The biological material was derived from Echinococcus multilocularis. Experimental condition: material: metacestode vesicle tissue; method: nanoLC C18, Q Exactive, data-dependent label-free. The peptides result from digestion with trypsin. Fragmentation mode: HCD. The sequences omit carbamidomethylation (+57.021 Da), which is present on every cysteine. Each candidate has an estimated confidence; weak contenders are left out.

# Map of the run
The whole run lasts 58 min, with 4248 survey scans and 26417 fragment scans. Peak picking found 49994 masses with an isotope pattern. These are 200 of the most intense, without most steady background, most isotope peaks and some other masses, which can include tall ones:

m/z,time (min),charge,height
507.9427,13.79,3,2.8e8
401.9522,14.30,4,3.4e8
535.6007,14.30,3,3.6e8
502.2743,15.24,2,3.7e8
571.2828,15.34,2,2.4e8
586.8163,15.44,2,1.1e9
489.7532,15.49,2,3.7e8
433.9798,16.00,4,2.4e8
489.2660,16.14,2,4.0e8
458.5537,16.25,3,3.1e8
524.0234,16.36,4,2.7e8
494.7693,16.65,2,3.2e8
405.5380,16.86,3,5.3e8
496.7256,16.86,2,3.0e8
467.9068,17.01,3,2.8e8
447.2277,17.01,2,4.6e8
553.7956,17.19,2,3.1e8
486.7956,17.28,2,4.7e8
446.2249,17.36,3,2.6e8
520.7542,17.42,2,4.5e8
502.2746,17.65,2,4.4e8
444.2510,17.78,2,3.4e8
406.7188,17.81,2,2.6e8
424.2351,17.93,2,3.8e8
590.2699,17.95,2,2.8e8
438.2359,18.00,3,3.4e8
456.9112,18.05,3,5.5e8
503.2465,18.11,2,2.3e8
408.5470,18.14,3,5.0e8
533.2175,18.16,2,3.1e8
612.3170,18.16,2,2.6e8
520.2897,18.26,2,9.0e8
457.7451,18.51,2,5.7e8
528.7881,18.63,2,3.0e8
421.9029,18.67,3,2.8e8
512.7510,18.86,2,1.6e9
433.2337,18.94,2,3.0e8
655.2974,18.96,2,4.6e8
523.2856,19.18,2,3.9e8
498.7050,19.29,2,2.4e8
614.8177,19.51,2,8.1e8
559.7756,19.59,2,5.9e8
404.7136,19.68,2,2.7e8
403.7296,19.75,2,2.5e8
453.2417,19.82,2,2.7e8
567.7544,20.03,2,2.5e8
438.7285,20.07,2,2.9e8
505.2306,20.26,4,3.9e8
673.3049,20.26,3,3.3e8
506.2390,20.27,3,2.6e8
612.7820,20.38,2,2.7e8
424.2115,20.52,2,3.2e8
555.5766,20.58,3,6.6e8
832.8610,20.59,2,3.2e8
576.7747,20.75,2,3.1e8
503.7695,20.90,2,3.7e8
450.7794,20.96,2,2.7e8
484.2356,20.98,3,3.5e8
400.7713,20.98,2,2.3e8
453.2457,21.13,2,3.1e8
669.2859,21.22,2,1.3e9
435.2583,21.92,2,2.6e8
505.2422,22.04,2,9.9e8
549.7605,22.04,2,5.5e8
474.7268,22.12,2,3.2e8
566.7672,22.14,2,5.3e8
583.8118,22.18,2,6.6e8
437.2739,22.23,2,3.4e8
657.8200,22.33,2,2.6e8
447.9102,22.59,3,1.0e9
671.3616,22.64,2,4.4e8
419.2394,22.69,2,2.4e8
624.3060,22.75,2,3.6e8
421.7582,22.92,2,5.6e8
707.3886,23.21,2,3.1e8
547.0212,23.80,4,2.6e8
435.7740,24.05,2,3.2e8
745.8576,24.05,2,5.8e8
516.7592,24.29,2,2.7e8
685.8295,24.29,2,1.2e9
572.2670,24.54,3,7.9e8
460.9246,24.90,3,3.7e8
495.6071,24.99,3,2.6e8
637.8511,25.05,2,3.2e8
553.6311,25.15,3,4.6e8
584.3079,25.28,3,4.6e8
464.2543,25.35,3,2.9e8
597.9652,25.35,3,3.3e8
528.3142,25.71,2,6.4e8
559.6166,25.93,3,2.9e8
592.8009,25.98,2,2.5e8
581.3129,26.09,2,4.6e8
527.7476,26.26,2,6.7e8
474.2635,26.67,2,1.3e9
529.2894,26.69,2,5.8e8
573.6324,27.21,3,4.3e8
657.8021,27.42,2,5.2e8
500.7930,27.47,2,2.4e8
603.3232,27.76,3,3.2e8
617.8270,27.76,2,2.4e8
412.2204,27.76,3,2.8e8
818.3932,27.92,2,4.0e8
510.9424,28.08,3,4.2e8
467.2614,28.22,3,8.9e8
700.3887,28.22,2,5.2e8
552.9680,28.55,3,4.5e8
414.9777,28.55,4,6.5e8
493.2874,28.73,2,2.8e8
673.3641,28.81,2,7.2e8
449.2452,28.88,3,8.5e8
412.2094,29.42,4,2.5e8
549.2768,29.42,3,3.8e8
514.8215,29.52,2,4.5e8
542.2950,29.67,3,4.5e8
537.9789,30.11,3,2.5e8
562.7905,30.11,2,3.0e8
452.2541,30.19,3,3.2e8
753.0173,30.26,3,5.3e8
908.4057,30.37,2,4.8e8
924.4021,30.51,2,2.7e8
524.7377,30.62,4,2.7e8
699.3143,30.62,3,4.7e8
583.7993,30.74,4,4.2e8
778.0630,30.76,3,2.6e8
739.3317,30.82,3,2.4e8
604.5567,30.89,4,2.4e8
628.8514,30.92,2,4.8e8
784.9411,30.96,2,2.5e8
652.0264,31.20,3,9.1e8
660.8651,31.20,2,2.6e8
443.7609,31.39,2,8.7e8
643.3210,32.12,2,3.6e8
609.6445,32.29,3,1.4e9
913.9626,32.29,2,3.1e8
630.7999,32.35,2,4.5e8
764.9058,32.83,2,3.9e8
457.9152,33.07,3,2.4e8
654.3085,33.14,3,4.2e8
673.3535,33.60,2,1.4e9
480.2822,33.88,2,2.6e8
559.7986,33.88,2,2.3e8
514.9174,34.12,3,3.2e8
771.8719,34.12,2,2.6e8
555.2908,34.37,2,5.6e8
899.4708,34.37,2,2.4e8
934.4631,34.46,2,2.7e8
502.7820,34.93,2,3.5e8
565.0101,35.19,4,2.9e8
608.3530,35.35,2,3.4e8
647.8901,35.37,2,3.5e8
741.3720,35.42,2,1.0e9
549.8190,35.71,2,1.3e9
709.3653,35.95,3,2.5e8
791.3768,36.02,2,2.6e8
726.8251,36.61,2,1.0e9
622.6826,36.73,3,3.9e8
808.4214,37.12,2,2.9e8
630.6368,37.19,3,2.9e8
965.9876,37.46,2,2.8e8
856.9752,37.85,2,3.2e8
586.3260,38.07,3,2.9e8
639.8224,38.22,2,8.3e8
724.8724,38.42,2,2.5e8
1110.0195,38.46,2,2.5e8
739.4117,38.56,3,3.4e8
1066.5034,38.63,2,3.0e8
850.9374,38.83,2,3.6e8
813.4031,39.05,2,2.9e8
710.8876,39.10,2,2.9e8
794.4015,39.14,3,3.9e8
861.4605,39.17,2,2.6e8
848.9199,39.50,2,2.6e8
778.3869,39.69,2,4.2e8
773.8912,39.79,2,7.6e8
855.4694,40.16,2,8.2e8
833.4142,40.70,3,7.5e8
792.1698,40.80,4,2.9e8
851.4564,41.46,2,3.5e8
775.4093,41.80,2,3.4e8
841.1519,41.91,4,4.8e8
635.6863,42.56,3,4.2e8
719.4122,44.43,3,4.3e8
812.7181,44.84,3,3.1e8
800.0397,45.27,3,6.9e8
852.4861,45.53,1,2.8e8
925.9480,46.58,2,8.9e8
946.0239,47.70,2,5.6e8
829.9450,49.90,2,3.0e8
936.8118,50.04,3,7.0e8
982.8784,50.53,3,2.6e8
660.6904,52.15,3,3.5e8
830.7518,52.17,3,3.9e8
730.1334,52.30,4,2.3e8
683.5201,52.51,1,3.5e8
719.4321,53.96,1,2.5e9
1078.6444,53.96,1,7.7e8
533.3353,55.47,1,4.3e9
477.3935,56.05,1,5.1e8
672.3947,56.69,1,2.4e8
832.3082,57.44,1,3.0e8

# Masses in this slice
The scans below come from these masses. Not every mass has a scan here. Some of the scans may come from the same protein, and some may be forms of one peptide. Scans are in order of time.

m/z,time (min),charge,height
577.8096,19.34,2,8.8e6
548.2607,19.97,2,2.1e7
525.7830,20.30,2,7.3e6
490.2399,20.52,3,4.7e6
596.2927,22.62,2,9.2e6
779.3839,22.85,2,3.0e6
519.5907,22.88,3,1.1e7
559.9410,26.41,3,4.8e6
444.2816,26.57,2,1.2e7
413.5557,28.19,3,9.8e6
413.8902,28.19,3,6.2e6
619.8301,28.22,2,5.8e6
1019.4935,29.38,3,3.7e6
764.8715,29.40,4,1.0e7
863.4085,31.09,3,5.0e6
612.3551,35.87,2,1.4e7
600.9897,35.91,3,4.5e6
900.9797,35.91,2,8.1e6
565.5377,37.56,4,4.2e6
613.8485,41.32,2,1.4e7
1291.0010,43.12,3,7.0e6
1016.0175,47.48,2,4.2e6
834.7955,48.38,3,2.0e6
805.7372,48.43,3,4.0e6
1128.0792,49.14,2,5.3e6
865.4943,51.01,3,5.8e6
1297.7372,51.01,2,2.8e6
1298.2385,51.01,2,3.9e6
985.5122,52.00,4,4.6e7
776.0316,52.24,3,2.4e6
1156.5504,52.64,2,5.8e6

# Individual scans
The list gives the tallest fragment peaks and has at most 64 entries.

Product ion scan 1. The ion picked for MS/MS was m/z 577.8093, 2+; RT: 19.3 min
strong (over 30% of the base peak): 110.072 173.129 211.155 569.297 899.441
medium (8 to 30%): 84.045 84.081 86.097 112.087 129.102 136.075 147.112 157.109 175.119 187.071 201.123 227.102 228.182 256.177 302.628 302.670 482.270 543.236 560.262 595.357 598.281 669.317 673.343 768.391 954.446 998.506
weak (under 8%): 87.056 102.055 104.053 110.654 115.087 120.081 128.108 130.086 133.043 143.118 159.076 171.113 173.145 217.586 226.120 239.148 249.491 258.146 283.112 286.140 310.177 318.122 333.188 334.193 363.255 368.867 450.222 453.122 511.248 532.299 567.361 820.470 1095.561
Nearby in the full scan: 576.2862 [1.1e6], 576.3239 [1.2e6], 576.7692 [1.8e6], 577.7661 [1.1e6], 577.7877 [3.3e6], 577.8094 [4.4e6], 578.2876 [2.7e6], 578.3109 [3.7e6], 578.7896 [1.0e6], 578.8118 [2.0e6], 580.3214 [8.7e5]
Candidate sequences:
#1 RVPEIPQCR (confidence 99%)
From: Expressed conserved protein (EmuJ_000470500, A0A068Y2Z9)
Peak labels: E-18 immonium = 84.045 | L/I immonium = 86.097 | E immonium = 102.055 | R-17 immonium = 112.087 | C(cam) immonium = 133.043 | y1-18 = 157.109 | y1 = 175.119 | a2 = 228.182 | b2-17 = 239.148 | b2 = 256.177 | y2-17 = 318.122 | y7^2 = 450.222 | b4 = 482.270 | y4-17 = 543.236 | y4 = 560.262 | a5 = 567.361 | parent-17^2 = 569.297 | b5 = 595.357 | y5 = 673.343 | b7 = 820.470 | y7 = 899.441 | y8 = 998.506

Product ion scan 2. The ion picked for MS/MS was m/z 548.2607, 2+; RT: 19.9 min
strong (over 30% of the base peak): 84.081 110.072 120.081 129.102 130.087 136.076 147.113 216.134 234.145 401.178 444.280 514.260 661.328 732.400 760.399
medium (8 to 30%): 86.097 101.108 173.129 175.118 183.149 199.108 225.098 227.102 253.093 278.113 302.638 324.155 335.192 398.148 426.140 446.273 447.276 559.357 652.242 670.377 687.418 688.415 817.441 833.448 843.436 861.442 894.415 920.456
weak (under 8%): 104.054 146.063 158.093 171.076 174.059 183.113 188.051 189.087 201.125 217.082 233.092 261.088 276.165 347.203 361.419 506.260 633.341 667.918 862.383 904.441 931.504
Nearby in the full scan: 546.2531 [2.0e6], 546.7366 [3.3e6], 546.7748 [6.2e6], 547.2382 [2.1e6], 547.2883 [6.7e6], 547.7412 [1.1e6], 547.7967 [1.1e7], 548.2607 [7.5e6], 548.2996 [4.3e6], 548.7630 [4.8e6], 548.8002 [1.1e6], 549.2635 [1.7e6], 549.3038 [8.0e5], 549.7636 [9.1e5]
Candidate sequences:
#1 [Acetyl]-MDHPEPISK (confidence 99%)
From: Expressed conserved protein (EmuJ_000470500, A0A068Y2Z9)
Peak labels: K-17 immonium = 84.081 | L/I immonium = 86.097 | K immonium = 101.108 | M immonium = 104.054 | H immonium = 110.072 | y1-18 = 129.102 | y1-17 = 130.087 | a1 = 146.063 | y1 = 147.113 | b1 = 174.059 | y2-18 = 216.134 | y2 = 234.145 | b4-18^2 = 253.093 | a2 = 261.088 | PEP internal = 324.155 | a3 = 398.148 | b3 = 426.140 | y4 = 444.280 | b5 = 652.242 | y6 = 670.377 | b7 = 862.383 | y8-18 = 904.441
Likely interfering peptide: REDIFVTSK [z=2] - y3 = 335.192 | b3 = 401.178 | b4 = 514.260 | b5 = 661.328 | b6 = 760.399 | b7 = 861.442

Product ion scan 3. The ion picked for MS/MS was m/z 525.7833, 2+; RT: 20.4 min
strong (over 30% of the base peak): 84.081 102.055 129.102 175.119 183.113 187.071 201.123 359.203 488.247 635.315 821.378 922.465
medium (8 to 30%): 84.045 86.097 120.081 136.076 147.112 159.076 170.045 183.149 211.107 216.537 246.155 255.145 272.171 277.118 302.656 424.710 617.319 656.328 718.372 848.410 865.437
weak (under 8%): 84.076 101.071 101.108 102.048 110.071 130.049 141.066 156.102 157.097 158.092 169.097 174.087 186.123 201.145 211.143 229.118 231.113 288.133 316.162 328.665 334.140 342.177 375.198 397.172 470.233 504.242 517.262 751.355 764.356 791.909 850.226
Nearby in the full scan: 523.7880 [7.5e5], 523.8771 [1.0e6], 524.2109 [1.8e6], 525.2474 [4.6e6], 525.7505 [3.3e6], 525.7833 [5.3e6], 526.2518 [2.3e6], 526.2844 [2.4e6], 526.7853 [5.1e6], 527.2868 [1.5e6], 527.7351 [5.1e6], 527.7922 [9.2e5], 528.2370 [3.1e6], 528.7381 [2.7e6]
Candidate sequences:
#1 KGFTLEEAR (confidence 99%)
From: Expressed conserved protein (EmuJ_000470500, A0A068Y2Z9)
Peak labels: E-18 immonium = 84.045 | K-17 immonium = 84.081 | L/I immonium = 86.097 | a1 = 101.108 | E immonium = 102.055 | F immonium = 120.081 | y1-17 = 158.092 | b2-17 = 169.097 | y1 = 175.119 | b2 = 186.123 | y2 = 246.155 | b3-17 = 316.162 | y3 = 375.198 | y7-17^2 = 424.710 | y4 = 504.242 | parent-17^2 = 517.262 | y5 = 617.319 | y6 = 718.372 | y7-17 = 848.410 | y7 = 865.437 | y8 = 922.465
Likely interfering peptide: EVGEFESPR [z=2] - b2 = 229.118 | y2 = 272.171 | y3 = 359.203 | y4 = 488.247 | y5 = 635.315 | y6 = 764.356 | y7 = 821.378

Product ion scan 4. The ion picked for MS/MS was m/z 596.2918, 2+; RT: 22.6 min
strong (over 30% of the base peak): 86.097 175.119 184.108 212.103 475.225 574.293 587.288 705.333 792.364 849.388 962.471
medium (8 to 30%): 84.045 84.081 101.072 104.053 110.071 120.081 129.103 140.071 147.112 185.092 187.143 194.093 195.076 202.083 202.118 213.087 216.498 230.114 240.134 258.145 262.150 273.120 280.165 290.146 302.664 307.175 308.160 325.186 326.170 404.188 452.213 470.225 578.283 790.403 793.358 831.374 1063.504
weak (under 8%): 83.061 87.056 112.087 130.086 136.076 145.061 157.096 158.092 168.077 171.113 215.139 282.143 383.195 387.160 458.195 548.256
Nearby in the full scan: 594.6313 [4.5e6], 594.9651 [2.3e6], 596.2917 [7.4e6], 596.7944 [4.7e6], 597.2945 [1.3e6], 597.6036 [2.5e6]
Candidate sequences:
#1 QTLGSMVANDR (confidence 99%)
From: Expressed conserved protein (EmuJ_000470500, A0A068Y2Z9)
Peak labels: Q-17 immonium = 84.045 | L/I immonium = 86.097 | N immonium = 87.056 | a1 = 101.072 | M immonium = 104.053 | R-17 immonium = 112.087 | GS internal = 145.061 | y1-17 = 158.092 | LG internal = 171.113 | y1 = 175.119 | TL-28 internal = 187.143 | a2 = 202.118 | b2-18 = 212.103 | b2-17 = 213.087 | TL internal = 215.139 | b2 = 230.114 | LGS-18 internal = 240.134 | LGS internal = 258.145 | y2-17 = 273.120 | y2 = 290.146 | b3-18 = 325.186 | b3-17 = 326.170 | b4-17 = 383.195 | y3-17 = 387.160 | y3 = 404.188 | y4-17 = 458.195 | b5-17 = 470.225 | y4 = 475.225 | y5 = 574.293 | parent-18^2 = 587.288 | y6 = 705.333 | y7 = 792.364 | y8-18 = 831.374 | y8 = 849.388 | y9 = 962.471

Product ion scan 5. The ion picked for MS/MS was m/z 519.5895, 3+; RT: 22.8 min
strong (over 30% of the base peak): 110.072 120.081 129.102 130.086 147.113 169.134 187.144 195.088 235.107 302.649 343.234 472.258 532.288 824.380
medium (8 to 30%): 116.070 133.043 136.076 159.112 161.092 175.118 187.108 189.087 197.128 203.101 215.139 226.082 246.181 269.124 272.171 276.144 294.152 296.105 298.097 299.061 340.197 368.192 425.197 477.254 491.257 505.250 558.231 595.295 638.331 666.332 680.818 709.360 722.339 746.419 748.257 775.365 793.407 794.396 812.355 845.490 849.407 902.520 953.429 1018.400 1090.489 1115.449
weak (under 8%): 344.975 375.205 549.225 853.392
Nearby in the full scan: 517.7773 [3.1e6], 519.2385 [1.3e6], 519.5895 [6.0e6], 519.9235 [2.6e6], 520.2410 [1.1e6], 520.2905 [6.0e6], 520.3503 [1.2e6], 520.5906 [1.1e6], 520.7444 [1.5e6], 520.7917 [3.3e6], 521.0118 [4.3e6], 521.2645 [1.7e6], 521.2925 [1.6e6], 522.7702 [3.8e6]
Candidate sequences:
#1 VPGNVHCFSTDPVK (confidence 99%)
From: Expressed conserved protein (EmuJ_000470500, A0A068Y2Z9)
Peak labels: H immonium = 110.072 | F immonium = 120.081 | y1-18 = 129.102 | y1-17 = 130.086 | C(cam) immonium = 133.043 | y1 = 147.113 | a2 = 169.134 | b2 = 197.128 | y2 = 246.181 | PGN internal = 269.124 | b6-17^2 = 294.152 | a4 = 340.197 | y3 = 343.234 | b4 = 368.192 | PGNVH internal = 505.250 | y12^2 = 680.818 | y7 = 793.407 | y8 = 953.429 | y9 = 1090.489
Likely interfering peptide: HGVMIGAQVK [z=2] - b2 = 195.088 | b4 = 425.197 | y7 = 746.419 | b8 = 794.396 | y8 = 845.490

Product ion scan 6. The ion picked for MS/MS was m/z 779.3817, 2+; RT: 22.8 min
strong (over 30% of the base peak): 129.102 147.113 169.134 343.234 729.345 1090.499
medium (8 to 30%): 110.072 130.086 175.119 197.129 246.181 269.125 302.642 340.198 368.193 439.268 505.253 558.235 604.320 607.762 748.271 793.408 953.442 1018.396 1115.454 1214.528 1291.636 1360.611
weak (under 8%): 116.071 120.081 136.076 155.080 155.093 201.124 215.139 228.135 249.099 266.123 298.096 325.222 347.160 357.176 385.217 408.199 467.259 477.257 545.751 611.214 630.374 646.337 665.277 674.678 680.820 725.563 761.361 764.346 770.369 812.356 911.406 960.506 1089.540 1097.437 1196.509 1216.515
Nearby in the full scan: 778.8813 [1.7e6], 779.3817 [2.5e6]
Candidate sequences:
#1 VPGNVHCFSTDPVK via the M+1 peak (confidence 99%)
From: Expressed conserved protein (EmuJ_000470500, A0A068Y2Z9)
Peak labels: H immonium = 110.072 | F immonium = 120.081 | y1-18 = 129.102 | y1-17 = 130.086 | y1 = 147.113 | PG internal = 155.080 | a2 = 169.134 | b2 = 197.129 | y2 = 246.181 | PGN internal = 269.125 | HC internal = 298.096 | y3-18 = 325.222 | a4 = 340.198 | y3 = 343.234 | b4 = 368.193 | GNVH internal = 408.199 | a5 = 439.268 | b5 = 467.259 | PGNVH internal = 505.253 | y9^2 = 545.751 | b6 = 604.320 | b11^2 = 607.762 | y6 = 646.337 | PGNVHC internal = 665.277 | y12^2 = 680.820 | y13^2 = 729.345 | b7 = 764.346 | parent-17^2 = 770.369 | y7 = 793.408 | b8 = 911.406 | y8 = 953.442 | y9 = 1090.499 | b11-18 = 1196.509 | b11 = 1214.528 | y12 = 1360.611

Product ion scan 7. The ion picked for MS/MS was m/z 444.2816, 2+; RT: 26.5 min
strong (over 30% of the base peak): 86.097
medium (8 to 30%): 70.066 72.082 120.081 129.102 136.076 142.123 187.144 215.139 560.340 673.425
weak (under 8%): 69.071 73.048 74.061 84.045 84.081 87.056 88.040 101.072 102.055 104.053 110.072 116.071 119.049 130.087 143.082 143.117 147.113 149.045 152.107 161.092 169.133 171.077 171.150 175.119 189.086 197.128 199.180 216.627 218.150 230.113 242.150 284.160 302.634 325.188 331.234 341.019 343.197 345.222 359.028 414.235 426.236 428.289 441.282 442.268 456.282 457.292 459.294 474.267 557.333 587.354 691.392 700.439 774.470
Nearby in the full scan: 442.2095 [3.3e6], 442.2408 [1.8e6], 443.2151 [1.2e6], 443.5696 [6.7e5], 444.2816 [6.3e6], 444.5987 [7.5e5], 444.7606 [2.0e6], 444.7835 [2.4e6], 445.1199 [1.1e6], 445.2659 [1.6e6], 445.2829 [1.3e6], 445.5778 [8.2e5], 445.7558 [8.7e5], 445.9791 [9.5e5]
Candidate sequences:
#1 ITITQLAK (confidence 99%)
From: Expressed conserved protein (EmuJ_000470500, A0A068Y2Z9)
Peak labels: T immonium = 74.061 | Q-17 immonium = 84.045 | K-17 immonium = 84.081 | L/I immonium = 86.097 | Q immonium = 101.072 | y1-18 = 129.102 | y1-17 = 130.087 | y1 = 147.113 | a2 = 187.144 | b2-18 = 197.128 | b2 = 215.139 | y2 = 218.150 | TQ internal = 230.113 | QL internal = 242.150 | ITQ-18 internal = 325.188 | y3 = 331.234 | ITQ internal = 343.197 | TQLA internal = 414.235 | y4-18 = 441.282 | y4-17 = 442.268 | ITQL internal = 456.282 | y4 = 459.294 | b5 = 557.333 | y5 = 560.340 | y6 = 673.425 | y7 = 774.470

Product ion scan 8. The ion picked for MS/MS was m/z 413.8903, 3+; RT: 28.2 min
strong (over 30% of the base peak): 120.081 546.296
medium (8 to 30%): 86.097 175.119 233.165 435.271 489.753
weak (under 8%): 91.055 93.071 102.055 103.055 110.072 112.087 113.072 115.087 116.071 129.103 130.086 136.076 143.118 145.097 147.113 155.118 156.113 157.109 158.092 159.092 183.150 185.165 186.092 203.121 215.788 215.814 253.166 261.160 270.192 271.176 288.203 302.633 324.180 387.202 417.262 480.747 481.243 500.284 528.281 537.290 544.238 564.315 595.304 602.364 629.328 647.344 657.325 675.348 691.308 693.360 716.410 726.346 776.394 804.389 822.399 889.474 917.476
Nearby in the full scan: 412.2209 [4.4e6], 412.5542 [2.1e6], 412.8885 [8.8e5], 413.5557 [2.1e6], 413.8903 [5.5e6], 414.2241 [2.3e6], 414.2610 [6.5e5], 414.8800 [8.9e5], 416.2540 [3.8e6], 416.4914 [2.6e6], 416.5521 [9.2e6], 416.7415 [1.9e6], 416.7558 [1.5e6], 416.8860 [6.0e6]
Candidate sequences:
#1 FLREEEFLR via the M+1 peak (confidence 99%)
From: Expressed conserved protein (EmuJ_000470500, A0A068Y2Z9)
Peak labels: L/I immonium = 86.097 | E immonium = 102.055 | R-17 immonium = 112.087 | F immonium = 120.081 | y1-18 = 157.109 | y1-17 = 158.092 | y1 = 175.119 | a2 = 233.165 | b2 = 261.160 | y2-18 = 270.192 | y2-17 = 271.176 | y2 = 288.203 | b3 = 417.262 | y3 = 435.271 | y7-18^2 = 480.747 | y7-17^2 = 481.243 | y7^2 = 489.753 | LREE internal = 528.281 | y8-18^2 = 537.290 | REEE internal = 544.238 | y4 = 564.315 | b5 = 675.348 | y5 = 693.360 | a6 = 776.394 | b6 = 804.389 | y6 = 822.399

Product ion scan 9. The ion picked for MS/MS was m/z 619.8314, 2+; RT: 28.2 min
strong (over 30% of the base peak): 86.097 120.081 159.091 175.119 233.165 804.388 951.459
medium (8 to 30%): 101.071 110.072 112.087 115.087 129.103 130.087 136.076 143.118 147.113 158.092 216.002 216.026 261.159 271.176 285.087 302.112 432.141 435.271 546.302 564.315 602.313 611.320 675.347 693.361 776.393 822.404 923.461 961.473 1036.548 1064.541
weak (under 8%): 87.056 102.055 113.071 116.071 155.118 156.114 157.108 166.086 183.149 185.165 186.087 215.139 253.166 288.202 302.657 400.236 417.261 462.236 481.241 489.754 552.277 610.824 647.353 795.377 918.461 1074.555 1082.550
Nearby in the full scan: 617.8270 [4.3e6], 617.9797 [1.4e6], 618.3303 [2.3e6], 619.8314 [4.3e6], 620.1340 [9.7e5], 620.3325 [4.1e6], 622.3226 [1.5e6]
Candidate sequences:
#1 FLREEEFLR (confidence 99%)
From: Expressed conserved protein (EmuJ_000470500, A0A068Y2Z9)
Peak labels: L/I immonium = 86.097 | E immonium = 102.055 | R-17 immonium = 112.087 | F immonium = 120.081 | y1-18 = 157.108 | y1-17 = 158.092 | y1 = 175.119 | a2 = 233.165 | b2 = 261.159 | y2-17 = 271.176 | y2 = 288.202 | b3-17 = 400.236 | b3 = 417.261 | y3 = 435.271 | y7-17^2 = 481.241 | y7^2 = 489.754 | b4 = 546.302 | y4 = 564.315 | parent-18^2 = 610.824 | parent-17^2 = 611.320 | a5 = 647.353 | b5 = 675.347 | y5 = 693.361 | a6 = 776.393 | b6 = 804.388 | y6 = 822.404 | a7 = 923.461 | b7 = 951.459 | y7-17 = 961.473 | a8 = 1036.548 | b8 = 1064.541 | y8-17 = 1074.555

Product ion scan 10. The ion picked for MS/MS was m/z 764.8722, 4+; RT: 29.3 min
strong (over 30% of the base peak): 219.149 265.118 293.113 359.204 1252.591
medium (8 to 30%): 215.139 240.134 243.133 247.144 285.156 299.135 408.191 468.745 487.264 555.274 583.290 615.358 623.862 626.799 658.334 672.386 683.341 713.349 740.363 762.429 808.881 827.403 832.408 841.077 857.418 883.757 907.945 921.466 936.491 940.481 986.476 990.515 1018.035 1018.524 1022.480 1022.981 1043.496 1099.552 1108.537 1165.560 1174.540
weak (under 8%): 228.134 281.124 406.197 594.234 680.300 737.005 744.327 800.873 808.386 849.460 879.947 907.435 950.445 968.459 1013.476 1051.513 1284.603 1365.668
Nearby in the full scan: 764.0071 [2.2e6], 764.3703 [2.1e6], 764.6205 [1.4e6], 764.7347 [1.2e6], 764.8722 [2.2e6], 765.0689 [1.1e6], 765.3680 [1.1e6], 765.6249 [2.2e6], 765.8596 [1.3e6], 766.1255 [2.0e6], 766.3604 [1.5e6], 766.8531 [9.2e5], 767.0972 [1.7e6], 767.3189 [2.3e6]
Candidate sequences:
#1 YEIECVRPGLSSPSNISGGDSSFKQPSR via the M+2 peak (confidence 99%)
From: Expressed conserved protein (EmuJ_000470500, A0A068Y2Z9)
Peak labels: EI-28 internal = 215.139 | NI internal = 228.134 | EI internal = 243.133 | a2 = 265.118 | PSN-18 internal = 281.124 | b2 = 293.113 | PSN internal = 299.135 | y3 = 359.204 | b3 = 406.197 | y8^2 = 468.745 | y4 = 487.264 | y16^3 = 555.274 | y11^2 = 583.290 | y5 = 615.358 | y12^2 = 626.799 | y13^2 = 683.341 | y14^2 = 740.363 | y6 = 762.429 | y16^2 = 832.408 | y7 = 849.460 | y25^3 = 883.757 | y26^3 = 921.466 | y8 = 936.491 | b7 = 950.445 | y9 = 1051.513 | y10 = 1108.537 | y11 = 1165.560 | y12 = 1252.591 | b24^2 = 1284.603 | y13 = 1365.668

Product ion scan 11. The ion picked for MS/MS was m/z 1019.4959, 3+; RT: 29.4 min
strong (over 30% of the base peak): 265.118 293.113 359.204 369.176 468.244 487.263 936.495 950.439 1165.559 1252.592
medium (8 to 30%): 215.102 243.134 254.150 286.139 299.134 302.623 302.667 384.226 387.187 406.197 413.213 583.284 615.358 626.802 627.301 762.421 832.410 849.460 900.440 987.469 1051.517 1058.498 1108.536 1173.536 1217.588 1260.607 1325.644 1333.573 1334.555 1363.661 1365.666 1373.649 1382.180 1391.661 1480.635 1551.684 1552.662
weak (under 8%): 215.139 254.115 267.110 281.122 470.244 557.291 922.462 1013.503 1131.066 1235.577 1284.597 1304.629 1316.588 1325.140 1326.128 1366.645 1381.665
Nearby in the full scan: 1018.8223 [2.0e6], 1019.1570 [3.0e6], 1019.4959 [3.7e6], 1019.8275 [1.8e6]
Candidate sequences:
#1 YEIECVRPGLSSPSNISGGDSSFKQPSR via the M+2 peak (confidence 99%)
From: Expressed conserved protein (EmuJ_000470500, A0A068Y2Z9)
Peak labels: EI-28 internal = 215.139 | EI internal = 243.134 | a2 = 265.118 | PSN-18 internal = 281.122 | b2 = 293.113 | PSN internal = 299.134 | y3 = 359.204 | b3 = 406.197 | y4 = 487.263 | y11^2 = 583.284 | y5 = 615.358 | y12^2 = 626.802 | y12^2 iso1 = 627.301 | y6 = 762.421 | y16^2 = 832.410 | y7 = 849.460 | y8 = 936.495 | b7 = 950.439 | y9 = 1051.517 | y10 = 1108.536 | y22^2 = 1131.066 | y11 = 1165.559 | b10 = 1217.588 | y12-17 = 1235.577 | y12 = 1252.592 | y24^2 = 1260.607 | b24^2 = 1284.597 | b11 = 1304.629 | y25^2 = 1325.140 | y25^2 iso1 = 1325.644 | a12 = 1363.661 | y13 = 1365.666 | b12-18 = 1373.649 | b12 = 1391.661

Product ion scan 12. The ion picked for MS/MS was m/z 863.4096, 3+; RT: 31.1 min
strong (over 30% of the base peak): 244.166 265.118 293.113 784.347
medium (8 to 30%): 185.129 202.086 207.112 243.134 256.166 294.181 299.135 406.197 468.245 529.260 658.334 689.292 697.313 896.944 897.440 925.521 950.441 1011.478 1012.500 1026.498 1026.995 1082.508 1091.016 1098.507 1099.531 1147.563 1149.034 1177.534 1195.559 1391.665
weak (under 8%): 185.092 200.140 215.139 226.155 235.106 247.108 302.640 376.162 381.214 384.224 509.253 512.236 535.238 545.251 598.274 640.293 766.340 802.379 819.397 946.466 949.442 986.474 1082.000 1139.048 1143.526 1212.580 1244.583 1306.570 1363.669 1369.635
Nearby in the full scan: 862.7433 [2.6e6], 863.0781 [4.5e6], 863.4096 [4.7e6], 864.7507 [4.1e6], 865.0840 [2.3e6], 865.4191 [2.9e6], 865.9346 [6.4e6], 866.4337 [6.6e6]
Candidate sequences:
#1 YEIECVRPGLSSPSNISGGDSSFK via the M+2 peak (confidence 99%)
From: Expressed conserved protein (EmuJ_000470500, A0A068Y2Z9)
Peak labels: SP internal = 185.092 | SF-28 internal = 207.112 | EI-28 internal = 215.139 | SF internal = 235.106 | EI internal = 243.134 | a2 = 265.118 | b2 = 293.113 | y2 = 294.181 | PSN internal = 299.135 | y3 = 381.214 | b3 = 406.197 | y4 = 468.245 | b4 = 535.238 | ECVR internal = 545.251 | y6 = 640.293 | y7 = 697.313 | y8-18 = 766.340 | y8 = 784.347 | y18^2 = 896.944 | y9 = 897.440 | b7 = 950.441 | y10 = 1011.478 | y20^2 = 1026.498 | y20^2 iso1 = 1026.995 | y21-17^2 = 1082.508 | y21^2 = 1091.016 | y11 = 1098.507 | y22-17^2 = 1139.048 | y22^2 = 1147.563 | y12 = 1195.559 | a12 = 1363.669 | y14 = 1369.635 | b12 = 1391.665

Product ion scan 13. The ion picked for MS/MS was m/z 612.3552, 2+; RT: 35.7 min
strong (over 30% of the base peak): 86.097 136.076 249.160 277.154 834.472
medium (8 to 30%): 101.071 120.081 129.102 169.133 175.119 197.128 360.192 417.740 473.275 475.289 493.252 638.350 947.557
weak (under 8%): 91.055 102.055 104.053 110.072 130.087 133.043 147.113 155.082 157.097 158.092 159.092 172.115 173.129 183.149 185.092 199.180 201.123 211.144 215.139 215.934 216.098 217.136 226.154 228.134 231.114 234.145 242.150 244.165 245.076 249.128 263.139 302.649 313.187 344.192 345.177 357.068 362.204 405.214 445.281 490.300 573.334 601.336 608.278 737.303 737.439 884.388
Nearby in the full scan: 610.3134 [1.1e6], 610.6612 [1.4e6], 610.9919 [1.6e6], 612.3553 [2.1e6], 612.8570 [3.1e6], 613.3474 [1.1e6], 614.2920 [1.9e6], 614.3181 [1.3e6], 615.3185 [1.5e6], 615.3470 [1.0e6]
Candidate sequences:
#1 YILPVYLQSK (confidence 99%)
From: Expressed conserved protein (EmuJ_000470500, A0A068Y2Z9)
Peak labels: L/I immonium = 86.097 | Q immonium = 101.071 | y1-18 = 129.102 | y1-17 = 130.087 | Y immonium = 136.076 | y1 = 147.113 | PV-28 internal = 169.133 | LP-28 internal = 183.149 | PV internal = 197.128 | LP internal = 211.144 | QS internal = 216.098 | y2 = 234.145 | LQ internal = 242.150 | a2 = 249.160 | VY internal = 263.139 | b2 = 277.154 | y3-18 = 344.192 | y3-17 = 345.177 | PVY internal = 360.192 | y3 = 362.204 | YLQ internal = 405.214 | y7^2 = 417.740 | LPVY internal = 473.275 | y4 = 475.289 | PVYLQ internal = 601.336 | y5 = 638.350 | y7 = 834.472 | y8 = 947.557

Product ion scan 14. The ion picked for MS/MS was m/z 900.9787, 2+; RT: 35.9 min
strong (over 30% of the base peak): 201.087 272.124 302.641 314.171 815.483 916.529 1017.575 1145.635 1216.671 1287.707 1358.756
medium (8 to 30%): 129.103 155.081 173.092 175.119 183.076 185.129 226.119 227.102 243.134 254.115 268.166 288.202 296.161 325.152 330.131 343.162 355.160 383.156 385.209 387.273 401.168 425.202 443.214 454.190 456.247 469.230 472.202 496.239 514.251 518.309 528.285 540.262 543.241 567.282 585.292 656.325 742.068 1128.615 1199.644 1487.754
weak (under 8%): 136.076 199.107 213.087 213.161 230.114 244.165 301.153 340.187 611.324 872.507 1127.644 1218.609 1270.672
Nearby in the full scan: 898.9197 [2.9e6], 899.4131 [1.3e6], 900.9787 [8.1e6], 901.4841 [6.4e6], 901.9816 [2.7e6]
Candidate sequences:
#1 EAIEAAAQTTPSLMVIR (confidence 99%)
From: Expressed conserved protein (EmuJ_000470500, A0A068Y2Z9)
Peak labels: a2 = 173.092 | y1 = 175.119 | b2-18 = 183.076 | AI internal = 185.129 | TP internal = 199.107 | b2 = 201.087 | VI internal = 213.161 | QT internal = 230.114 | IE internal = 243.134 | EAA-18 internal = 254.115 | EAA internal = 272.124 | y2 = 288.202 | b3-18 = 296.161 | AQT internal = 301.153 | b3 = 314.171 | EAAA internal = 343.162 | AIEA internal = 385.209 | y3 = 387.273 | b4-18 = 425.202 | b4 = 443.214 | b5-18 = 496.239 | b5 = 514.251 | y4 = 518.309 | PSLMV internal = 528.285 | b6-18 = 567.282 | b6 = 585.292 | b7 = 656.325 | y7 = 815.483 | y8 = 916.529 | y9 = 1017.575 | y10-17 = 1128.615 | y10 = 1145.635 | y11-17 = 1199.644 | y11 = 1216.671 | y12-17 = 1270.672 | y12 = 1287.707 | y13 = 1358.756

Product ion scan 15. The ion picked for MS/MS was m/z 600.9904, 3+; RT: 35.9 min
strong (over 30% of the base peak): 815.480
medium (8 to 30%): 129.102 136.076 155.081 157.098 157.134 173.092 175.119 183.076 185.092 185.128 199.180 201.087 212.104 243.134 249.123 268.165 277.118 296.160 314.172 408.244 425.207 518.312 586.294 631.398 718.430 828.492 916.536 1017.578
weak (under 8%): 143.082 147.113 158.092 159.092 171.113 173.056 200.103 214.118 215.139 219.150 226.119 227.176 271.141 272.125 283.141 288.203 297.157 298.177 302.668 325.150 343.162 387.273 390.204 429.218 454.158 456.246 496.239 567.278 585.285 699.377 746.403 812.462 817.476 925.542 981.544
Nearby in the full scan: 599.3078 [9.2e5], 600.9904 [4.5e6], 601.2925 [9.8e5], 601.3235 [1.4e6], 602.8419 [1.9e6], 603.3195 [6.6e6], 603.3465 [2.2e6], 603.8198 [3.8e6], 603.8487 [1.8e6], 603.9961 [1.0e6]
The same neutral mass as scan 14, at another charge and at about the same time. Recurring here: that scan's b6, y1, y2, y3, y4, y7, y8 and y9.
Candidate sequences:
#1 EAIEAAAQTTPSLMVIR (confidence 99%)
From: Expressed conserved protein (EmuJ_000470500, A0A068Y2Z9)
Peak labels: AA internal = 143.082 | PS-28 internal = 157.098 | AI-28 internal = 157.134 | y1-17 = 158.092 | a2 = 173.092 | y1 = 175.119 | b2-18 = 183.076 | PS internal = 185.092 | AI internal = 185.128 | AQ internal = 200.103 | b2 = 201.087 | AAA internal = 214.118 | IE-28 internal = 215.139 | IE internal = 243.134 | AAQ internal = 271.141 | EAA internal = 272.125 | y2 = 288.203 | b3-18 = 296.160 | PSL internal = 298.177 | b3 = 314.172 | EAAA internal = 343.162 | y3 = 387.273 | y7^2 = 408.244 | b4-18 = 425.207 | PSLM internal = 429.218 | b5-18 = 496.239 | y4 = 518.312 | b6-18 = 567.278 | b6 = 585.285 | y5 = 631.398 | y6 = 718.430 | y7 = 815.480 | y8 = 916.536 | y9 = 1017.578

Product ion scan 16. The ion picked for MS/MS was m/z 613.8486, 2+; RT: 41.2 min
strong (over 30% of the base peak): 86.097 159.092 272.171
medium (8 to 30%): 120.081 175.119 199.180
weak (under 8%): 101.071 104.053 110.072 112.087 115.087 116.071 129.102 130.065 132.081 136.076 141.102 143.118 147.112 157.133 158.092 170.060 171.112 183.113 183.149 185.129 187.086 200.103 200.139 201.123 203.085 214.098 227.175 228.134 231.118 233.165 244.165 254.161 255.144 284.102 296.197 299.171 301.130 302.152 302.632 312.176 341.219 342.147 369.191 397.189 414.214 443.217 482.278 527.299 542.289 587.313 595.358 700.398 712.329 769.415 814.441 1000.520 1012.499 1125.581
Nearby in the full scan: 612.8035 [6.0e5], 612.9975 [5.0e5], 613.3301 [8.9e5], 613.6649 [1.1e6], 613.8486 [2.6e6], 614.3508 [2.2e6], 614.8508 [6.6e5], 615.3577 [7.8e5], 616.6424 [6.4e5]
Candidate sequences:
#1 LLWNLSLDPR (confidence 99%)
From: Expressed conserved protein (EmuJ_000470500, A0A068Y2Z9)
Peak labels: L/I immonium = 86.097 | R-17 immonium = 112.087 | y1-17 = 158.092 | W immonium = 159.092 | y1 = 175.119 | LS-18 internal = 183.113 | a2 = 199.180 | NL-28 internal = 200.139 | LS internal = 201.123 | b2 = 227.175 | NL internal = 228.134 | y2-18 = 254.161 | y2-17 = 255.144 | y2 = 272.171 | WN internal = 301.130 | y3-18 = 369.191 | LWN internal = 414.214 | b4 = 527.299 | y5 = 587.313 | y6 = 700.398 | y7 = 814.441 | y8 = 1000.520

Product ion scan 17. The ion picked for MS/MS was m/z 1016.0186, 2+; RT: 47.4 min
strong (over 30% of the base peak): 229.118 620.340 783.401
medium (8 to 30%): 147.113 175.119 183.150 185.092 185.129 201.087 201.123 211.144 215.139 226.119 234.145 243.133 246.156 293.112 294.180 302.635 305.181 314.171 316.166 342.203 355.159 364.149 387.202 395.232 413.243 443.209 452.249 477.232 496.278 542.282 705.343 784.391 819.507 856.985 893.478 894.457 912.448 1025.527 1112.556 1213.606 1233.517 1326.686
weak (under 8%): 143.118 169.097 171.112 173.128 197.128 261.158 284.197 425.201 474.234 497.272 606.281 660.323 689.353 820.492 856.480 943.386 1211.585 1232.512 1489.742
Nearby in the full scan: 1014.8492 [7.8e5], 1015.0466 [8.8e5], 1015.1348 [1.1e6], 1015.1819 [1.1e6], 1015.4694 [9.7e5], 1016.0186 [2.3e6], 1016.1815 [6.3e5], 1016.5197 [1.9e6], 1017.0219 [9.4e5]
Candidate sequences:
#1 VELAEYLTSLEYPAFASK (confidence 99%)
From: Expressed conserved protein (EmuJ_000470500, A0A068Y2Z9)
Peak labels: y1 = 147.113 | PA internal = 169.097 | LA internal = 185.129 | LT-18 internal = 197.128 | AE internal = 201.087 | a2 = 201.123 | LT internal = 215.139 | b2 = 229.118 | y2 = 234.145 | EL internal = 243.133 | EY internal = 293.112 | y3 = 305.181 | ELA internal = 314.171 | PAF internal = 316.166 | b3 = 342.203 | AEY internal = 364.149 | PAFA internal = 387.202 | b4-18 = 395.232 | b4 = 413.243 | y4 = 452.249 | PAFAS internal = 474.234 | LAEY internal = 477.232 | b5 = 542.282 | y6 = 620.340 | b6 = 705.343 | y7 = 783.401 | y8 = 912.448 | y9 = 1025.527 | y10 = 1112.556 | y11 = 1213.606 | y12 = 1326.686 | y13 = 1489.742

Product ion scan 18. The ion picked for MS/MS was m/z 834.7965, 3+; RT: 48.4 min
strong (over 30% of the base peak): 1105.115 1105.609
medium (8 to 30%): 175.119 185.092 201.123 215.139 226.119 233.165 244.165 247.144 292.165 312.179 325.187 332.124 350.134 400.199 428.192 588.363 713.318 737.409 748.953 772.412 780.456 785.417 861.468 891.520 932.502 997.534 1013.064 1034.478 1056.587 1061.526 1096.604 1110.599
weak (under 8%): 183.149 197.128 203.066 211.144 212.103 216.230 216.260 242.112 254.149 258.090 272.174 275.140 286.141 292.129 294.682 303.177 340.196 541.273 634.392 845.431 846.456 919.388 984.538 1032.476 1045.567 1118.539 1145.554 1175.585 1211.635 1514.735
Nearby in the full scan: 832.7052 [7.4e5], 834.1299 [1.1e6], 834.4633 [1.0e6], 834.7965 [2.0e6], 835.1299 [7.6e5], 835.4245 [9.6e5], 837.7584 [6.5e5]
Candidate sequences:
#1 YKPSGWLGDLLAGQVVLDLSGRR via the M+2 peak (confidence 90%)
From: Expressed conserved protein (EmuJ_000470500, A0A068Y2Z9)
Peak labels: y1 = 175.119 | PSG internal = 242.112 | b2-17 = 275.140 | LGD internal = 286.141 | b2 = 292.165 | y5^2 = 294.682 | PSGW internal = 428.192 | y5 = 588.363 | y14^2 = 748.953 | y17^2 = 891.520 | y18^2 = 984.538 | y19^2 = 1013.064 | y20^2 = 1056.587 | y21-17^2 = 1096.604 | y21^2 = 1105.115 | y21^2 iso1 = 1105.609

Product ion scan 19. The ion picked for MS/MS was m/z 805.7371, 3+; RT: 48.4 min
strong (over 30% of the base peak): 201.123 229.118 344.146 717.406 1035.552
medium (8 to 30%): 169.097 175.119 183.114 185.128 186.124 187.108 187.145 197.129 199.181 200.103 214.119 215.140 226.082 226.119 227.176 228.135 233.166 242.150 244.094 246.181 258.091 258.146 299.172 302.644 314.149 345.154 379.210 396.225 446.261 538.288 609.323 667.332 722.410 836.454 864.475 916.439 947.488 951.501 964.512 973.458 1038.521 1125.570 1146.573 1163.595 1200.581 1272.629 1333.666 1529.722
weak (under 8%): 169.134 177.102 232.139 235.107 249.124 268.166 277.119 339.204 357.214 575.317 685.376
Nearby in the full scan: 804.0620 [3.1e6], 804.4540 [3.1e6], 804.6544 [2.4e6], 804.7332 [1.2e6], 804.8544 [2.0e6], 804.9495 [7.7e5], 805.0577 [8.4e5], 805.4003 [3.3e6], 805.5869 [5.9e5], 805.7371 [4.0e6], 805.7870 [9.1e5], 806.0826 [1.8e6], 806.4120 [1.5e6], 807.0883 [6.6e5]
Candidate sequences:
#1 DLDVGFENFTLQAQNLYAEVK via the M+1 peak (confidence 98%)
From: Expressed conserved protein (EmuJ_000470500, A0A068Y2Z9)
Peak labels: a2 = 201.123 | b2 = 229.118 | y2 = 246.181 | AQN internal = 314.149 | b3 = 344.146 | y3-18 = 357.214 | y4 = 446.261 | y5 = 609.323 | y6 = 722.410 | y7 = 836.454 | y8-17 = 947.488 | y8 = 964.512 | y9 = 1035.552 | y10-17 = 1146.573

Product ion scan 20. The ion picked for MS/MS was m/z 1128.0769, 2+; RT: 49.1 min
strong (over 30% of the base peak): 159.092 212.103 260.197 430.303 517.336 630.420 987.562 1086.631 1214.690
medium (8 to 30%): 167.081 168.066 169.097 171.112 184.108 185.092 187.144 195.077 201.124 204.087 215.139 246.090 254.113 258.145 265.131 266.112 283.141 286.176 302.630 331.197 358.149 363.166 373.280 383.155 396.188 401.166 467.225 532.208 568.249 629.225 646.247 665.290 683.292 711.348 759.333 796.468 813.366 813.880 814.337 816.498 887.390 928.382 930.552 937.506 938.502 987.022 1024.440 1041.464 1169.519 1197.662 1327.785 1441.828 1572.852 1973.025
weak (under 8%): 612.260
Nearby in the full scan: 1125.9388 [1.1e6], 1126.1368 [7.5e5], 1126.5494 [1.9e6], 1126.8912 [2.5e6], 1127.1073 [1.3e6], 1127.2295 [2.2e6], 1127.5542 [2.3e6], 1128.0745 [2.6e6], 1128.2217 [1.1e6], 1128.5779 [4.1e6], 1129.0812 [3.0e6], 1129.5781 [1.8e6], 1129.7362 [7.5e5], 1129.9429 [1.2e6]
Candidate sequences:
#1 APNPSSEMNLQVGNWLSGLIK (confidence 99%)
From: Expressed conserved protein (EmuJ_000470500, A0A068Y2Z9)
Peak labels: W immonium = 159.092 | PS-18 internal = 167.081 | b2 = 169.097 | GL internal = 171.112 | PN-28 internal = 184.108 | PS internal = 185.092 | LS internal = 201.124 | PN internal = 212.103 | MN internal = 246.090 | LSG internal = 258.145 | y2 = 260.197 | b3-18 = 265.131 | b3-17 = 266.112 | b3 = 283.141 | GNW internal = 358.149 | b4-17 = 363.166 | y3 = 373.280 | PNPS internal = 396.188 | PSSE internal = 401.166 | y4 = 430.303 | b5 = 467.225 | y5 = 517.336 | PSSEM internal = 532.208 | PNPSSE internal = 612.260 | y6 = 630.420 | PSSEMN internal = 646.247 | b7-18 = 665.290 | b7 = 683.292 | b8 = 814.337 | y7 = 816.498 | b9 = 928.382 | y8 = 930.552 | y17^2 = 938.502 | y18^2 = 987.022 | y9 = 987.562 | b10-17 = 1024.440 | b10 = 1041.464 | y10 = 1086.631 | b11 = 1169.519 | y11-17 = 1197.662 | y11 = 1214.690 | y12 = 1327.785 | y13 = 1441.828 | y14 = 1572.852 | y18 = 1973.025

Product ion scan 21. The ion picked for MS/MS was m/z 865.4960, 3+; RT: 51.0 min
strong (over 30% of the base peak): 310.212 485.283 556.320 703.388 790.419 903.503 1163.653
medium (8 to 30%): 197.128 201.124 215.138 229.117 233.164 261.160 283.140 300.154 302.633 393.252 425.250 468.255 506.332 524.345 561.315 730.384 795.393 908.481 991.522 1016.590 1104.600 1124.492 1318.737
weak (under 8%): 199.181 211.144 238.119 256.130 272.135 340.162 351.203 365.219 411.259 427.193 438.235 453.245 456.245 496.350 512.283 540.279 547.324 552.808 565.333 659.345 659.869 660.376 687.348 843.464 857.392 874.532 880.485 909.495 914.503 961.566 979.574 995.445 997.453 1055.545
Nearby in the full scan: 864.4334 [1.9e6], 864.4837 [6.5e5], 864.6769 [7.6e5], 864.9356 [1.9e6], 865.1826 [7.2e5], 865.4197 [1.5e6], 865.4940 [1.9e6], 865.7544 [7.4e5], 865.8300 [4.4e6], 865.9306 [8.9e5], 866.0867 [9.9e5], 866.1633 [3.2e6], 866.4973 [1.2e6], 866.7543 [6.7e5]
Candidate sequences:
#1 LTLPVPASISPGQGIFLISFAPVNR (confidence 90%)
From: Expressed conserved protein (EmuJ_000470500, A0A068Y2Z9)
Peak labels: b2-18 = 197.128 | SI internal = 201.124 | LP internal = 211.144 | b2 = 215.138 | IF-28 internal = 233.164 | PAS-18 internal = 238.119 | PAS internal = 256.130 | IF internal = 261.160 | y2-17 = 272.135 | PGQ internal = 283.140 | b3-18 = 310.212 | PGQG internal = 340.162 | PVPA internal = 365.219 | TLPV internal = 411.259 | PGQGI internal = 453.245 | PASIS internal = 456.245 | y4-17 = 468.255 | y4 = 485.283 | a5 = 496.350 | b5-18 = 506.332 | b5 = 524.345 | y5 = 556.320 | PVPASI internal = 565.333 | y6 = 703.388 | y7 = 790.419 | b9-18 = 874.532 | y8 = 903.503 | b10-18 = 961.566 | b10 = 979.574 | y9 = 1016.590 | y10 = 1163.653 | b14 = 1318.737

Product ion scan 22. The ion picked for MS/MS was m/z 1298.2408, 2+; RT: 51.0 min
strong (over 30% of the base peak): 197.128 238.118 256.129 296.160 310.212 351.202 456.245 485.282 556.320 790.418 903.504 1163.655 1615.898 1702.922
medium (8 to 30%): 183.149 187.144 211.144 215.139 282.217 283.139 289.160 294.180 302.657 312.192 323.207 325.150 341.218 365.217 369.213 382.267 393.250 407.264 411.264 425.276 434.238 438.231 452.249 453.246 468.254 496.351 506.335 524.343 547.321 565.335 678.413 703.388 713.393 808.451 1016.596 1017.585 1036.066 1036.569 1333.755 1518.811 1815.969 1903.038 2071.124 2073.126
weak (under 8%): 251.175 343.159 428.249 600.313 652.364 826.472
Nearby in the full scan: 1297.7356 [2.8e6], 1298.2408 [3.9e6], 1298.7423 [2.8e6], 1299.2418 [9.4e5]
Candidate sequences:
#1 LTLPVPASISPGQGIFLISFAPVNR via the M+1 peak (confidence 99%)
From: Expressed conserved protein (EmuJ_000470500, A0A068Y2Z9)
Peak labels: LP-28 internal = 183.149 | a2 = 187.144 | b2-18 = 197.128 | LP internal = 211.144 | b2 = 215.139 | PAS-18 internal = 238.118 | PAS internal = 256.129 | PGQ internal = 283.139 | y2 = 289.160 | PVP internal = 294.180 | b3-18 = 310.212 | TLP internal = 312.192 | PVPA internal = 365.217 | PASI internal = 369.213 | b4-18 = 407.264 | b4 = 425.276 | PVPAS internal = 452.249 | PGQGI internal = 453.246 | PASIS internal = 456.245 | y4-17 = 468.254 | y4 = 485.282 | a5 = 496.351 | b5-18 = 506.335 | b5 = 524.343 | y5 = 556.320 | PVPASI internal = 565.335 | PGQGIF internal = 600.313 | y6 = 703.388 | y7 = 790.418 | y15^2 = 808.451 | y8 = 903.504 | y9 = 1016.596 | y20^2 = 1036.066 | y20^2 iso1 = 1036.569 | y10 = 1163.655 | y12 = 1333.755 | y15 = 1615.898 | y16 = 1702.922 | y18 = 1903.038 | y20 = 2071.124

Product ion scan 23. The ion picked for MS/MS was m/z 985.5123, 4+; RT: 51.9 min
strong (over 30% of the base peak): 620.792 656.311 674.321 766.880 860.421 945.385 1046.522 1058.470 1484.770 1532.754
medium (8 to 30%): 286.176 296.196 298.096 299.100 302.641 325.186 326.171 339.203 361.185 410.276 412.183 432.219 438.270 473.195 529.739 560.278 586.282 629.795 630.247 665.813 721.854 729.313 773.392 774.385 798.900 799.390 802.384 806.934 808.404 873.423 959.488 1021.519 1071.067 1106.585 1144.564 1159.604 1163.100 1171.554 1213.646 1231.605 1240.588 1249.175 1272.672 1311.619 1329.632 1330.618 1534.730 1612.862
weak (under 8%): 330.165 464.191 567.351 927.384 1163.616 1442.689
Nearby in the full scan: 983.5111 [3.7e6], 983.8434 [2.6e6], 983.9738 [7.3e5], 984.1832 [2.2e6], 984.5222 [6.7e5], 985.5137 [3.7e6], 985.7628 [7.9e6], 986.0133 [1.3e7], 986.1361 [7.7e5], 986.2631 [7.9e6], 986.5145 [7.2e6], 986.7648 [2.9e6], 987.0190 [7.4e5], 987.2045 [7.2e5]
Candidate sequences:
#1 CHGFQVSELLSAIATLAVNDSIKPDILSVSVNQAGER (confidence 99%)
From: Expressed conserved protein (EmuJ_000470500, A0A068Y2Z9)
Peak labels: IAT internal = 286.176 | b2 = 298.096 | PDI internal = 326.171 | SEL internal = 330.165 | y3 = 361.185 | y4 = 432.219 | b8-18^2 = 464.191 | b8^2 = 473.195 | b9^2 = 529.739 | y5 = 560.278 | b10^2 = 586.282 | b11-18^2 = 620.792 | b11^2 = 629.795 | b5 = 630.247 | y6-18 = 656.311 | y6 = 674.321 | b13^2 = 721.854 | b6 = 729.313 | y7 = 773.392 | b15-18^2 = 798.900 | b15-17^2 = 799.390 | y15^2 = 806.934 | y8 = 860.421 | b8-18 = 927.384 | b8 = 945.385 | y9 = 959.488 | y19^2 = 1021.519 | y10 = 1046.522 | b9 = 1058.470 | y20^2 = 1071.067 | y21^2 = 1106.585 | y11 = 1159.604 | b10 = 1171.554 | y23^2 = 1213.646 | y24^2 = 1249.175 | b12-18 = 1311.619 | b12 = 1329.632 | y14 = 1484.770 | y15 = 1612.862

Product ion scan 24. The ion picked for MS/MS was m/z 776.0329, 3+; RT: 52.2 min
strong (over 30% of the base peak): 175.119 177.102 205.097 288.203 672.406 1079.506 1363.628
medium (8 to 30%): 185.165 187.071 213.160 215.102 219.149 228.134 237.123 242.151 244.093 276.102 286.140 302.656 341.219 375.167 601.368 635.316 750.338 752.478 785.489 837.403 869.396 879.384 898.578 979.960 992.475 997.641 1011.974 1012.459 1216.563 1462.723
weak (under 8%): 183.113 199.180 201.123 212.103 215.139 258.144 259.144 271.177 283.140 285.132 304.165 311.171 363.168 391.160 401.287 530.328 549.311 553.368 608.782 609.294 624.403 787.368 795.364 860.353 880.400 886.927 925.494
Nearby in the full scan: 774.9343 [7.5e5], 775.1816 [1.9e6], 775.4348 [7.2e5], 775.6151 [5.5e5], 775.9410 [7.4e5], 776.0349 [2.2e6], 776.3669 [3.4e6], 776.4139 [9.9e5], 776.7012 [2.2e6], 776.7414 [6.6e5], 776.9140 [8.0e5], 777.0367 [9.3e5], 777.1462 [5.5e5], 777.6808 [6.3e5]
Candidate sequences:
#1 GFVDAVM[Oxidation]QVFHSLEDMTDLR (confidence 99%)
From: Expressed conserved protein (EmuJ_000470500, A0A068Y2Z9)
Peak labels: y1 = 175.119 | a2 = 177.102 | SL-18 internal = 183.113 | DA internal = 187.071 | SL internal = 201.123 | b2 = 205.097 | VD internal = 215.102 | QV internal = 228.134 | y2-17 = 271.177 | M[Oxidation]Q internal = 276.102 | FH internal = 285.132 | VDA internal = 286.140 | y2 = 288.203 | b3 = 304.165 | VM[Oxidation]Q internal = 375.167 | y10^2 = 608.782 | y5 = 635.316 | y6 = 750.338 | y13-17^2 = 787.368 | y14-64^2 = 837.403 | y14^2 = 869.396 | y7 = 879.384 | y8 = 992.475 | y17^2 = 1011.974 | y9 = 1079.506 | y10 = 1216.563 | y11 = 1363.628 | y12 = 1462.723

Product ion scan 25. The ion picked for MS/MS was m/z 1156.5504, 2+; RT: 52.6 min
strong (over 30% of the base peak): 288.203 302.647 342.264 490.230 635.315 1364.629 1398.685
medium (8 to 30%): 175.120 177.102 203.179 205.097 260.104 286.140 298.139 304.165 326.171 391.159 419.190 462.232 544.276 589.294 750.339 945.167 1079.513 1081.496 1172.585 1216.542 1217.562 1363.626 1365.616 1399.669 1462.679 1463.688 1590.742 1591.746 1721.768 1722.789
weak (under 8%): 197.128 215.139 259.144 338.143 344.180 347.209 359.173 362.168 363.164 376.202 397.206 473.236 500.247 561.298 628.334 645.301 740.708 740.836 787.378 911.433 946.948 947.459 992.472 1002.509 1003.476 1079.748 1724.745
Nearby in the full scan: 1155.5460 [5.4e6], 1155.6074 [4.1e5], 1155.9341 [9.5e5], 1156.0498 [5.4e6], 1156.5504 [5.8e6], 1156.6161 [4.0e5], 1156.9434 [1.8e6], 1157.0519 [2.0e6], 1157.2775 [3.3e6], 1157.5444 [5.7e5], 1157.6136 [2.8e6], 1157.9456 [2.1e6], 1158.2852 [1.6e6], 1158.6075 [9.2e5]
Candidate sequences:
#1 GFVDAVMQVFHSLEDMTDLR via the M+2 peak (confidence 95%)
From: Expressed conserved protein (EmuJ_000470500, A0A068Y2Z9)
Peak labels: y1 = 175.120 | a2 = 177.102 | b2 = 205.097 | MQ internal = 260.104 | VDA internal = 286.140 | y2 = 288.203 | b3 = 304.165 | VMQ internal = 359.173 | FVD internal = 362.168 | b4 = 419.190 | a5 = 462.232 | b5 = 490.230 | a6 = 561.298 | b6 = 589.294 | y5 = 635.315 | y6 = 750.339 | y13-17^2 = 787.378 | b9 = 947.459 | y8 = 992.472 | y9 = 1079.513 | y10 = 1216.542 | y11 = 1363.626 | y11 iso1 = 1364.629 | y12 = 1462.679 | y12 iso1 = 1463.688 | y13 = 1590.742 | y13 iso1 = 1591.746 | y14 = 1721.768

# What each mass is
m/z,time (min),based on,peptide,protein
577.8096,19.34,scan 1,RVPEIPQCR,Expressed conserved protein (A0A068Y2Z9)
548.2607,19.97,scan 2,[Acetyl]-MDHPEPISK,Expressed conserved protein (A0A068Y2Z9)
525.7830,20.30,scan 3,KGFTLEEAR,Expressed conserved protein (A0A068Y2Z9)
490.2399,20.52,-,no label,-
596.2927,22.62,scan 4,QTLGSMVANDR,Expressed conserved protein (A0A068Y2Z9)
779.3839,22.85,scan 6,VPGNVHCFSTDPVK via the M+1 peak,Expressed conserved protein (A0A068Y2Z9)
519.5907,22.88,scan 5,VPGNVHCFSTDPVK,Expressed conserved protein (A0A068Y2Z9)
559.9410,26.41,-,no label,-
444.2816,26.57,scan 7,ITITQLAK,Expressed conserved protein (A0A068Y2Z9)
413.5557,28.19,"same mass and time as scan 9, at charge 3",FLREEEFLR,Expressed conserved protein (A0A068Y2Z9)
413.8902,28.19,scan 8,FLREEEFLR via the M+1 peak,Expressed conserved protein (A0A068Y2Z9)
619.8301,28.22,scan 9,FLREEEFLR,Expressed conserved protein (A0A068Y2Z9)
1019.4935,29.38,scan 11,YEIECVRPGLSSPSNISGGDSSFKQPSR via the M+2 peak,Expressed conserved protein (A0A068Y2Z9)
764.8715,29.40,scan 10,YEIECVRPGLSSPSNISGGDSSFKQPSR via the M+2 peak,Expressed conserved protein (A0A068Y2Z9)
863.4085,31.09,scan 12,YEIECVRPGLSSPSNISGGDSSFK via the M+2 peak,Expressed conserved protein (A0A068Y2Z9)
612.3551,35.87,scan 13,YILPVYLQSK,Expressed conserved protein (A0A068Y2Z9)
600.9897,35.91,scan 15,EAIEAAAQTTPSLMVIR,Expressed conserved protein (A0A068Y2Z9)
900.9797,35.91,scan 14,EAIEAAAQTTPSLMVIR,Expressed conserved protein (A0A068Y2Z9)
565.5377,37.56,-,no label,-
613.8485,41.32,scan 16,LLWNLSLDPR,Expressed conserved protein (A0A068Y2Z9)
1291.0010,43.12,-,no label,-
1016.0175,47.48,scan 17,VELAEYLTSLEYPAFASK,Expressed conserved protein (A0A068Y2Z9)
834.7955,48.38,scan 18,YKPSGWLGDLLAGQVVLDLSGRR via the M+2 peak,Expressed conserved protein (A0A068Y2Z9)
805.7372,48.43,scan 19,DLDVGFENFTLQAQNLYAEVK via the M+1 peak,Expressed conserved protein (A0A068Y2Z9)
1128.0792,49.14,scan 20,APNPSSEMNLQVGNWLSGLIK,Expressed conserved protein (A0A068Y2Z9)
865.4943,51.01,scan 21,LTLPVPASISPGQGIFLISFAPVNR,Expressed conserved protein (A0A068Y2Z9)
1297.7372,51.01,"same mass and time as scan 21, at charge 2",LTLPVPASISPGQGIFLISFAPVNR,Expressed conserved protein (A0A068Y2Z9)
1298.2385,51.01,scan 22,LTLPVPASISPGQGIFLISFAPVNR via the M+1 peak,Expressed conserved protein (A0A068Y2Z9)
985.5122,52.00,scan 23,CHGFQVSELLSAIATLAVNDSIKPDILSVSVNQAGER,Expressed conserved protein (A0A068Y2Z9)
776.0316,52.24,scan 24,GFVDAVM[Oxidation]QVFHSLEDMTDLR,Expressed conserved protein (A0A068Y2Z9)
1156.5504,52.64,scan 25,GFVDAVMQVFHSLEDMTDLR via the M+2 peak,Expressed conserved protein (A0A068Y2Z9)

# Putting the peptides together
- Scans 1, 2, 3, 4, 5, 6, 7, 8, 9, 10, 11, 12, 13, 14, 15, 16, 17, 18, 19, 20, 21, 22, 23, 24 and 25: 19 peptides of Expressed conserved protein (EmuJ_000470500, A0A068Y2Z9). These scans cover residues 1-47, 68-85, 170-183, 190-198, 250-311, 319-349, 371-395 and 471-563 of its 756 residues.